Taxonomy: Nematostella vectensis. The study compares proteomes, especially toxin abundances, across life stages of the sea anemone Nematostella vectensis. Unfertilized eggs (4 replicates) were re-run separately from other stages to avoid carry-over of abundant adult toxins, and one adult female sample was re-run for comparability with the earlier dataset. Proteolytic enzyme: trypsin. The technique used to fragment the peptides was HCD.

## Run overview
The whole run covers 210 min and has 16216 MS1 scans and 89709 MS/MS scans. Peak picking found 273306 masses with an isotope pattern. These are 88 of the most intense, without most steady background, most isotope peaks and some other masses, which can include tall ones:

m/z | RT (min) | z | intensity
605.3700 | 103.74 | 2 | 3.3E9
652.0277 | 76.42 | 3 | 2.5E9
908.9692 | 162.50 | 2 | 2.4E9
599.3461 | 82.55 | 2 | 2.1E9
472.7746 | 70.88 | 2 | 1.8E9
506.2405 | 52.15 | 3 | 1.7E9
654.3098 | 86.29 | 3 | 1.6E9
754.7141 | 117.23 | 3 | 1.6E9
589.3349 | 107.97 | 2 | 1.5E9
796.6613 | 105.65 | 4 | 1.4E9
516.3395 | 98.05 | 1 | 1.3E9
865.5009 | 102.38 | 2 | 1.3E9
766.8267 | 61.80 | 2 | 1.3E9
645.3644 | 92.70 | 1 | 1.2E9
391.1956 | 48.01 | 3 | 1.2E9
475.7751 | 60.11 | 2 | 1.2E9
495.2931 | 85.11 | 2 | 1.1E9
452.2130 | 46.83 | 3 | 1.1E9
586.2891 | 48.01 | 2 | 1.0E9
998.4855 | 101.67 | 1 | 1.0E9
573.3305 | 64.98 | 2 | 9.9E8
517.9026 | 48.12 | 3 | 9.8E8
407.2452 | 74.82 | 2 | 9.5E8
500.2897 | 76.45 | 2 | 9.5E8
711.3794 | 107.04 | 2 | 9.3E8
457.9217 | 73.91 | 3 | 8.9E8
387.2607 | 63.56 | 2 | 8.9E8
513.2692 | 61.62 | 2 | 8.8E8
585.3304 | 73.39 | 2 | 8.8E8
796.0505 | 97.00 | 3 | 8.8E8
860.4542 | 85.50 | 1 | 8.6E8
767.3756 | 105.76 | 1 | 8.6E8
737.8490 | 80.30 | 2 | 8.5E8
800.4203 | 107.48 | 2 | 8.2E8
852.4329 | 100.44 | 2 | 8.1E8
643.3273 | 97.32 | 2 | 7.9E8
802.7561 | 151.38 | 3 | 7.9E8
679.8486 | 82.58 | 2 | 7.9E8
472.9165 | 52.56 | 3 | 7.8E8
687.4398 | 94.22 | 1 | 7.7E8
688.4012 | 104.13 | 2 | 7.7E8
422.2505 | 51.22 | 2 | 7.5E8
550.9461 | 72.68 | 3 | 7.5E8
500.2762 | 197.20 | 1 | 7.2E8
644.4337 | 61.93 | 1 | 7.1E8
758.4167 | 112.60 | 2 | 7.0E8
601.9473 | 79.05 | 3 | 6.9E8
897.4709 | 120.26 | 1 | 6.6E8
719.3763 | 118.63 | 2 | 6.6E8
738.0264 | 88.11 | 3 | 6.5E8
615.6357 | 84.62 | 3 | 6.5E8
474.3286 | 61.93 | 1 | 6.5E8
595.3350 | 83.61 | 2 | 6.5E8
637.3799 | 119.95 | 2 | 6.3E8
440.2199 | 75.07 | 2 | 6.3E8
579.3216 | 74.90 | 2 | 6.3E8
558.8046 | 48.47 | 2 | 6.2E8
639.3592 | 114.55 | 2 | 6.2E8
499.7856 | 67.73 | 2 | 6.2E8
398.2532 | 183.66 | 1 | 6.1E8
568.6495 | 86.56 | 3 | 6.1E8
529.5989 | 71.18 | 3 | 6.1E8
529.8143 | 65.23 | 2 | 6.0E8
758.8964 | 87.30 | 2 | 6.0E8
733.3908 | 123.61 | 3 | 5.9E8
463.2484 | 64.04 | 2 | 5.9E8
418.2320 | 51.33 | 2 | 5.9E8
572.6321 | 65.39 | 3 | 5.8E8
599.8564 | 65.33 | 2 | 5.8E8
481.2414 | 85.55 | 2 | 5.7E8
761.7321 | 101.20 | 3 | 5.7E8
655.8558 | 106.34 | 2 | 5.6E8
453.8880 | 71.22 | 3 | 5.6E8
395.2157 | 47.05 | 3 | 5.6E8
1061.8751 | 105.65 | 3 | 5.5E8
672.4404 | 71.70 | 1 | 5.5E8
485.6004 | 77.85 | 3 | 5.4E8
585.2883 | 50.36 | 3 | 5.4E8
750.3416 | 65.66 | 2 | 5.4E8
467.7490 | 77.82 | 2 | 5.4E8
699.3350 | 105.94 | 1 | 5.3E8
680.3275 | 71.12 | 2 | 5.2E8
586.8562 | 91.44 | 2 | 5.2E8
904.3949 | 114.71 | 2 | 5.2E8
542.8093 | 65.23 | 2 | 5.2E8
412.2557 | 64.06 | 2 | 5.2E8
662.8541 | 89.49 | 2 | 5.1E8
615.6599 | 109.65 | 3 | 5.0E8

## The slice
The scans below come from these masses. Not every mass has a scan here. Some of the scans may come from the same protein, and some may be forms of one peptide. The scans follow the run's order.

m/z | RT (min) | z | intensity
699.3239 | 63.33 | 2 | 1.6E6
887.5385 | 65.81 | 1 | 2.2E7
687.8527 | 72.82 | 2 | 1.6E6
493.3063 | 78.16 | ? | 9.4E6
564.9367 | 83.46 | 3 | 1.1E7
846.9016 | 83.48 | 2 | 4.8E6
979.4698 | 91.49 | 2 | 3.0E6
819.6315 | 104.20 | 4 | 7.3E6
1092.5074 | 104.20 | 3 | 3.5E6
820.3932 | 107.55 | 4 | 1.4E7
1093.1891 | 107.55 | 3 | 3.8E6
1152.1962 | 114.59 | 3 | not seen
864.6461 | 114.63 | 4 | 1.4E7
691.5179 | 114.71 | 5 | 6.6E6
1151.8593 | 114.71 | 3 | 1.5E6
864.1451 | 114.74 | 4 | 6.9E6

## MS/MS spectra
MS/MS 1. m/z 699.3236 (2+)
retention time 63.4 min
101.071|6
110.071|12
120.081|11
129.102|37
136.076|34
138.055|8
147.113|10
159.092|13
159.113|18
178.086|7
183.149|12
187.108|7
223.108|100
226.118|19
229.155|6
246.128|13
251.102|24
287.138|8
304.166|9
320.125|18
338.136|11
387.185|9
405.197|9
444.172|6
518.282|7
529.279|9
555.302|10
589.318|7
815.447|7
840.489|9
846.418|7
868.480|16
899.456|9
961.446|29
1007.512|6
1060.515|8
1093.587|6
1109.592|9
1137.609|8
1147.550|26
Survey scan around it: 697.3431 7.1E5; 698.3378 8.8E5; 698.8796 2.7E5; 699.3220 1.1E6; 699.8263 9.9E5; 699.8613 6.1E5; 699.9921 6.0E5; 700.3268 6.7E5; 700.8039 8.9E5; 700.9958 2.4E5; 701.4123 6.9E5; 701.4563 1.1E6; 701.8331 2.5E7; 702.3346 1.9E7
Fragment matches:
- 147.11: y1
- 405.20: y3
- 518.28: y4
- 589.32: y5
- 846.42: y7
- 961.45: y8
- 1060.52: y9
- 1147.55: y10
- 251.10: b2
- 338.14: b3
- 129.10: y1-H2O
- 387.19: y3-H2O
- 320.13: b3-H2O
- 223.11: a2
- 159.11: int SV-CO
- 187.11: int SV
- 444.17: int DEQA
- 101.07: imm(Q)
- 136.08: imm(Y)
Assignment: SYSVDEQALEEK
Est. probability: 0.99

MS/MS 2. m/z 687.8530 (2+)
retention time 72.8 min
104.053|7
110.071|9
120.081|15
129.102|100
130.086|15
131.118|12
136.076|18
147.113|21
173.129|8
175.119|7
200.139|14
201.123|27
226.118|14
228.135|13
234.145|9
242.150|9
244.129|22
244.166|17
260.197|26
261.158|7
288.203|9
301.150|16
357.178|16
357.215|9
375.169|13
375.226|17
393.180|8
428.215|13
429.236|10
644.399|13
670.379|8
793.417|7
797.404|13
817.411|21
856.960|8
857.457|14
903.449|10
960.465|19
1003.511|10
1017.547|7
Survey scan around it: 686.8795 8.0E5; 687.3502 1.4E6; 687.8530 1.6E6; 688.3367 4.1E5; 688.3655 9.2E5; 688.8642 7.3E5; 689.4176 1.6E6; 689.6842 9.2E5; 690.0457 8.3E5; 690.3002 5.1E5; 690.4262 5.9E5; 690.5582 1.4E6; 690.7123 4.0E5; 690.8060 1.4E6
Fragment matches:
- 147.11: y1
- 234.15: y2
- 797.40: y7
- 960.47: y8
- 301.15: b3
- 129.10: y1-H2O
- 130.09: y1-NH3
- 136.08: imm(Y)
Assignment: VSNLYTYDAISK with an M+1 precursor
Est. probability: 0.90

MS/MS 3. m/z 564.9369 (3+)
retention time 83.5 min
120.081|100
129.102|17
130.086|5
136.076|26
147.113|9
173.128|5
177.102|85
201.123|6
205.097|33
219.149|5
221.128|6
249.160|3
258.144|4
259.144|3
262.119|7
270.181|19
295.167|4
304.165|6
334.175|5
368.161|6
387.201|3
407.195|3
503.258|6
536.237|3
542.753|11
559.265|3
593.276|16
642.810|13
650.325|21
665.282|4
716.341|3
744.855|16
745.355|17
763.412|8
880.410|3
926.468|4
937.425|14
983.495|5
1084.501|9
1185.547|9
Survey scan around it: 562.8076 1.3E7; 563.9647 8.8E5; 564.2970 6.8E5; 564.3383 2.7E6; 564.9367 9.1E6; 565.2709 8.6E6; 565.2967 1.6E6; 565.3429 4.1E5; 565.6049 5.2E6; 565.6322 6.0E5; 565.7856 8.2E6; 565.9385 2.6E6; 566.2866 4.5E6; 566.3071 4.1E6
Fragment matches:
- 147.11: y1
- 407.20: y3
- 536.24: y4
- 665.28: y5
- 880.41: y7
- 937.43: y8
- 1084.50: y9
- 542.75: y9++
- 1185.55: y10
- 593.28: y10++
- 642.81: y11++
- 716.34: y12++
- 744.86: y13++
- 205.10: b2
- 262.12: b3
- 129.10: y1-H2O
- 130.09: y1-NH3
- 258.14: y2-H2O
- 177.10: a2
- 559.27: parent-NH3+++
- 173.13: int VT-CO
- 201.12: int VT
- 304.17: int GFV
- 120.08: imm(F)
- 745.36: y13++ M+1
Assignment: GFGFVTFGSKEEMEK
Est. probability: 0.99

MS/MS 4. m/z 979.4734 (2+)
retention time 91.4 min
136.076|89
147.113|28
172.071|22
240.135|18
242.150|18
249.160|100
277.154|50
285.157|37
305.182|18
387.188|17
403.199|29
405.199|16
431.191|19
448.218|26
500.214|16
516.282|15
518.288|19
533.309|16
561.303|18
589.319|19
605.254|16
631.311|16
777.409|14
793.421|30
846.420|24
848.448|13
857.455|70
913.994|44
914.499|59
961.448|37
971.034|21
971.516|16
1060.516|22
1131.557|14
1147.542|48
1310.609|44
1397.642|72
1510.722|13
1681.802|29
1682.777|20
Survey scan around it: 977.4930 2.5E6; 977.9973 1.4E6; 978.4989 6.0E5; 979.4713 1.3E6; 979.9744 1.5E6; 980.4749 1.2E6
Against scan 1, the neutral mass is about 560.30 Da heavier. Recurring here: that scan's y1, y3, y4, y5, y7, y8, y9 and y10.
Fragment matches:
- 147.11: y1
- 405.20: y3
- 518.29: y4
- 589.32: y5
- 846.42: y7
- 961.45: y8
- 1060.52: y9
- 1147.54: y10
- 1310.61: y11
- 1397.64: y12
- 1510.72: y13
- 1681.80: y15
- 277.15: b2
- 448.22: b4
- 561.30: b5
- 1682.78: b15
- 387.19: y3-H2O
- 431.19: b4-NH3
- 631.31: b6-NH3
- 249.16: a2
- 533.31: a5
- 172.07: int GN
- 285.16: int IGN
- 136.08: imm(Y)
Assignment: YIGNLSYSVDEQALEEK
Est. probability: 0.99

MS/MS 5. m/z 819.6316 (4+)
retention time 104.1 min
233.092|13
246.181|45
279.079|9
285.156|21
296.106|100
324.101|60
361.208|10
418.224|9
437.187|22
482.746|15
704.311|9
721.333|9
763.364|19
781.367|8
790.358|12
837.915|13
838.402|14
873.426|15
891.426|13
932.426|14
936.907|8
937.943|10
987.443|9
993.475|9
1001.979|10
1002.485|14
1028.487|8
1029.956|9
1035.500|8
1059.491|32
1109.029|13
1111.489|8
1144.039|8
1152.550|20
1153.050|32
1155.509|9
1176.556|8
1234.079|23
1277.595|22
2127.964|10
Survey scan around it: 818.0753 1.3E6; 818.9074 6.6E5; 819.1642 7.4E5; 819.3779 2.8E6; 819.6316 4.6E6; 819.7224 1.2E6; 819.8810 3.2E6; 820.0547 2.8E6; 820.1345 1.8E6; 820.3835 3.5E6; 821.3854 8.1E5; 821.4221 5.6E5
Fragment matches:
- 246.18: y2
- 361.21: y3
- 891.43: y8
- 1028.49: y9
- 781.37: y13++
- 837.92: y14++
- 873.43: y15++
- 1001.98: y17++
- 1059.49: y18++
- 1109.03: y19++
- 1152.55: y20++
- 1234.08: y21++
- 1277.60: y22++
- 324.10: b2
- 437.19: b3
- 721.33: b6
- 993.48: y17-NH3++
- 1144.04: y20-NH3++
- 704.31: b6-NH3
- 790.36: b7-H2O
- 296.11: a2
- 285.16: int IGN
- 1002.49: y17++ M+1
- 1153.05: y20++ M+1
Assignment: C(+57.02)YIGNLSYSVDEQALEEKFHGC(+57.02)DVVDVK with an M+1 precursor
Est. probability: 0.99

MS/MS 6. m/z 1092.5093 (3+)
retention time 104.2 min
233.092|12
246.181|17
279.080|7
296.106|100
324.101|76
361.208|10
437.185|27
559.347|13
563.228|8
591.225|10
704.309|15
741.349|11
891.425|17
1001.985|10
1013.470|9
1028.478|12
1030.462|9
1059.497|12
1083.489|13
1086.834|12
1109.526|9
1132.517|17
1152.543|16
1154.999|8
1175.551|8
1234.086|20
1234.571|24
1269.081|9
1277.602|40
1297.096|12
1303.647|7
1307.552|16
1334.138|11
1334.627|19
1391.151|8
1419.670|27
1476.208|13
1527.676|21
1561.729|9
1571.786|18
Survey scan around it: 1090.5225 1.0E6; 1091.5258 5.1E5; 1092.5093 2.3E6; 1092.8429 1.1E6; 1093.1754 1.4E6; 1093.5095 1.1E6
Fragment matches:
- 246.18: y2
- 361.21: y3
- 559.35: y5
- 891.43: y8
- 1028.48: y9
- 1175.55: y10
- 1303.65: y11
- 1561.73: y13
- 1001.99: y17++
- 1059.50: y18++
- 1152.54: y20++
- 1234.09: y21++
- 1277.60: y22++
- 1334.14: y23++
- 1391.15: y24++
- 1419.67: y25++
- 1476.21: y26++
- 324.10: b2
- 437.19: b3
- 1269.08: y22-NH3++
- 591.23: b5-NH3
- 704.31: b6-NH3
- 296.11: a2
Assignment: C(+57.02)YIGNLSYSVDEQALEEKFHGC(+57.02)DVVDVK with an M+1 precursor
Est. probability: 0.99

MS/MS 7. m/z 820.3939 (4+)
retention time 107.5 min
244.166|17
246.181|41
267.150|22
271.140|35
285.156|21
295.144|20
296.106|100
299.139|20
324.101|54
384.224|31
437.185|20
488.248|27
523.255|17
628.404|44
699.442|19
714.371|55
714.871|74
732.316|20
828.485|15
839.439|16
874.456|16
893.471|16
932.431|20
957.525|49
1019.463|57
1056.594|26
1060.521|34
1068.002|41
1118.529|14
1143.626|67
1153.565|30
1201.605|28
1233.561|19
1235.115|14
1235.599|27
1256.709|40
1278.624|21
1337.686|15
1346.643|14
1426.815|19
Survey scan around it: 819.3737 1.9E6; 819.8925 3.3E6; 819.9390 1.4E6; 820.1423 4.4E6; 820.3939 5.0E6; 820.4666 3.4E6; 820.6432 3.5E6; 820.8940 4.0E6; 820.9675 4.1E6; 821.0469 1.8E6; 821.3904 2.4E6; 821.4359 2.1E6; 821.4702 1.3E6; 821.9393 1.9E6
Fragment matches:
- 246.18: y2
- 893.47: y8
- 874.46: y15++
- 1060.52: y18++
- 1153.57: y20++
- 1278.62: y22++
- 324.10: b2
- 437.19: b3
- 296.11: a2
- 285.16: int IGN
Assignment: C(+57.02)YIGNLSYSVDEQALEEKFHGYNVVDVK with an M+2 precursor
Est. probability: 0.85
Runners-up: C(+57.02)YIGN(+0.98)LSYSVDEQALEEKFHGYNVVDVK with an M+1 precursor, probability 0.05
Deamidation and a 13C precursor both add about 1 Da.

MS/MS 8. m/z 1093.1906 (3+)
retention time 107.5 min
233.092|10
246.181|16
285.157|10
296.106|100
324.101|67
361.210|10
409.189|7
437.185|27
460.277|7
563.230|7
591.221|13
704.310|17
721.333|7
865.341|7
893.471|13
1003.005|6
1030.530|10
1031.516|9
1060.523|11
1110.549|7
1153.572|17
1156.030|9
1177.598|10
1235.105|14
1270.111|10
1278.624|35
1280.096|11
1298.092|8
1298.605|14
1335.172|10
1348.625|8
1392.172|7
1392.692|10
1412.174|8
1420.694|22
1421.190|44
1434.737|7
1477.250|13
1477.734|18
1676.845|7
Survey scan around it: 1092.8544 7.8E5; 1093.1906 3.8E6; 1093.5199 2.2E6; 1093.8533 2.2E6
Fragment matches:
- 246.18: y2
- 361.21: y3
- 460.28: y4
- 893.47: y8
- 1030.53: y9
- 1177.60: y10
- 1434.74: y12
- 1676.85: y14
- 1003.01: y17++
- 1060.52: y18++
- 1153.57: y20++
- 1235.11: y21++
- 1278.62: y22++
- 1335.17: y23++
- 1392.17: y24++
- 1420.69: y25++
- 1477.25: y26++
- 324.10: b2
- 437.19: b3
- 721.33: b6
- 1270.11: y22-NH3++
- 1412.17: y25-NH3++
- 591.22: b5-NH3
- 704.31: b6-NH3
- 296.11: a2
- 409.19: a3
- 285.16: int IGN
- 1421.19: y25++ M+1
Assignment: C(+57.02)YIGNLSYSVDEQALEEKFHGYNVVDVK with an M+1 precursor
Est. probability: 0.99

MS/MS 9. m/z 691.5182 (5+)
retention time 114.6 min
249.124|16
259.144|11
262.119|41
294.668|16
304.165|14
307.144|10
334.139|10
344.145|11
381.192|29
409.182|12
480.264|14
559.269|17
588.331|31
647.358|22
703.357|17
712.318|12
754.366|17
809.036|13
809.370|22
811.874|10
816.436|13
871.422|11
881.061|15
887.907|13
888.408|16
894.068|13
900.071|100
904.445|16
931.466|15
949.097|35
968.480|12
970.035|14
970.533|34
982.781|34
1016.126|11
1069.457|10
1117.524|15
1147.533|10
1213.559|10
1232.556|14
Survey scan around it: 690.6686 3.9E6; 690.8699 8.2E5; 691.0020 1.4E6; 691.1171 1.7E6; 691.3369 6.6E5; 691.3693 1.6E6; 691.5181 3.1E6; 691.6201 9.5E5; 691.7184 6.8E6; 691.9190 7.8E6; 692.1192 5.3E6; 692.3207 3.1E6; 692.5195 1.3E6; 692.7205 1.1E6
Fragment matches:
- 588.33: y5
- 294.67: y5++
- 703.36: y6
- 816.44: y7
- 931.47: y8
- 1117.52: y10
- 559.27: y10++
- 1232.56: y11
- 754.37: y13++
- 811.87: y14++
- 809.04: y21+++
- 881.06: y23+++
- 900.07: y24+++
- 949.10: y25+++
- 982.78: y26+++
- 262.12: b3
- 409.18: b4
- 381.19: a4
- 249.12: int TF
- 304.17: int GFV
- 344.15: int DLD
- 809.37: y21+++ M+1
Assignment: GFGFVTFGSEDEMDKAIDKFDGEDLDGRPMK
Est. probability: 0.99

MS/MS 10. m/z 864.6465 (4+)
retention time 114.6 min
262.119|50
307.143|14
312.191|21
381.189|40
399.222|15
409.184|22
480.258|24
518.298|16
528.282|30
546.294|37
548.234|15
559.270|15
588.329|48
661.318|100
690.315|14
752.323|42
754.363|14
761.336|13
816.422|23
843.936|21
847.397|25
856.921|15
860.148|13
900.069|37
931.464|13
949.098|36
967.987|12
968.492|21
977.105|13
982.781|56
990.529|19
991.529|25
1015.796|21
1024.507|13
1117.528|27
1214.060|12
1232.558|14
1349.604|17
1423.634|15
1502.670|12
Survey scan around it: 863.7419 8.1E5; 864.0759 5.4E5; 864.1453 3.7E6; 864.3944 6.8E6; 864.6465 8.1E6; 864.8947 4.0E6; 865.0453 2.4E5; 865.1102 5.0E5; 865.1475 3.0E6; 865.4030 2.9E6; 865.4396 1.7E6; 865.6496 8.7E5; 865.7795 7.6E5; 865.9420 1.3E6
Fragment matches:
- 588.33: y5
- 931.46: y8
- 1117.53: y10
- 559.27: y10++
- 1232.56: y11
- 690.32: y12++
- 754.36: y13++
- 967.99: y17++
- 1349.60: y24++
- 900.07: y24+++
- 949.10: y25+++
- 982.78: y26+++
- 1015.80: y27+++
- 262.12: b3
- 409.18: b4
- 381.19: a4
- 968.49: y17++ M+1
Assignment: GFGFVTFGSEDEMDKAIDKFDGEDLDGRPMK with an M+2 precursor
Est. probability: 0.90

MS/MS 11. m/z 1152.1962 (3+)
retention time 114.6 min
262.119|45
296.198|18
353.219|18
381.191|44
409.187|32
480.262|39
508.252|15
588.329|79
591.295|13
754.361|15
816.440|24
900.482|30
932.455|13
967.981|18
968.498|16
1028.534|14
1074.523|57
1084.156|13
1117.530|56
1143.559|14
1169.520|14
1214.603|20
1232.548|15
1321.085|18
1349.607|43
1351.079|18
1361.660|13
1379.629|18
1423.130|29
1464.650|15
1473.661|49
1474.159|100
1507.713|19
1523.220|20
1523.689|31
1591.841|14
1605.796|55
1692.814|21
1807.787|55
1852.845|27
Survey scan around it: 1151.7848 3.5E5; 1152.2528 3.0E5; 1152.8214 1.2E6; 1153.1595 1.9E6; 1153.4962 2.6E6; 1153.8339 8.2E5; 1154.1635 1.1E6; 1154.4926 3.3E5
Fragment matches:
- 588.33: y5
- 816.44: y7
- 1117.53: y10
- 1232.55: y11
- 1379.63: y12
- 1507.71: y13
- 754.36: y13++
- 967.98: y17++
- 1321.09: y23++
- 1349.61: y24++
- 1423.13: y25++
- 1473.66: y26++
- 1523.22: y27++
- 262.12: b3
- 409.19: b4
- 508.25: b5
- 1464.65: y26-H2O++
- 591.30: b6-H2O
- 381.19: a4
- 480.26: a5
- 1474.16: y26++ M+1
Assignment: GFGFVTFGSEDEMDKAIDKFDGEDLDGRPMK with an M+1 precursor
Est. probability: 0.90

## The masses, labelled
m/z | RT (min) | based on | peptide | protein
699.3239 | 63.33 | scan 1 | SYSVDEQALEEK | RRM domain-containing protein (A7T2U1)
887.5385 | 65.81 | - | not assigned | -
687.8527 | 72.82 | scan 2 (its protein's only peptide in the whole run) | VSNLYTYDAISK with an M+1 precursor | W2 domain-containing protein (A7SW78) (rests on one peptide)
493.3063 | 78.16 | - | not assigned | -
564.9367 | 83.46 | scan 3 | GFGFVTFGSKEEMEK | RRM domain-containing protein (A7T2U1)
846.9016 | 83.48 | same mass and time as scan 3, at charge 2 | GFGFVTFGSKEEMEK | RRM domain-containing protein (A7T2U1)
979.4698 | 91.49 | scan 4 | YIGNLSYSVDEQALEEK | RRM domain-containing protein (A7T2U1)
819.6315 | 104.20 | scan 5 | C(+57.02)YIGNLSYSVDEQALEEKFHGC(+57.02)DVVDVK with an M+1 precursor | RRM domain-containing protein (A7T2U1)
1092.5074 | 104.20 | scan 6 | C(+57.02)YIGNLSYSVDEQALEEKFHGC(+57.02)DVVDVK with an M+1 precursor | RRM domain-containing protein (A7T2U1)
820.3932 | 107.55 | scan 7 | C(+57.02)YIGNLSYSVDEQALEEKFHGYNVVDVK with an M+2 precursor | a variant or close relative of RRM domain-containing protein (A7T2U1)
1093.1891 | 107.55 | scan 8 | C(+57.02)YIGNLSYSVDEQALEEKFHGYNVVDVK with an M+1 precursor | a variant or close relative of RRM domain-containing protein (A7T2U1)
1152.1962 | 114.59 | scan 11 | GFGFVTFGSEDEMDKAIDKFDGEDLDGRPMK with an M+1 precursor | a variant or close relative of RRM domain-containing protein (A7T2U1)
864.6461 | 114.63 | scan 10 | GFGFVTFGSEDEMDKAIDKFDGEDLDGRPMK with an M+2 precursor | a variant or close relative of RRM domain-containing protein (A7T2U1)
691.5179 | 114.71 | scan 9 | GFGFVTFGSEDEMDKAIDKFDGEDLDGRPMK | a variant or close relative of RRM domain-containing protein (A7T2U1)
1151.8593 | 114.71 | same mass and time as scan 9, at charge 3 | GFGFVTFGSEDEMDKAIDKFDGEDLDGRPMK | a variant or close relative of RRM domain-containing protein (A7T2U1)
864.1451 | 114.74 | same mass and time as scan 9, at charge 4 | GFGFVTFGSEDEMDKAIDKFDGEDLDGRPMK | a variant or close relative of RRM domain-containing protein (A7T2U1)

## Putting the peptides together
- Scans 1, 3, 4, 5, 6, 7, 8, 9, 10 and 11: 6 peptides of RRM domain-containing protein (NEMVEDRAFT_v1g143489, A7T2U1) or of its close relatives.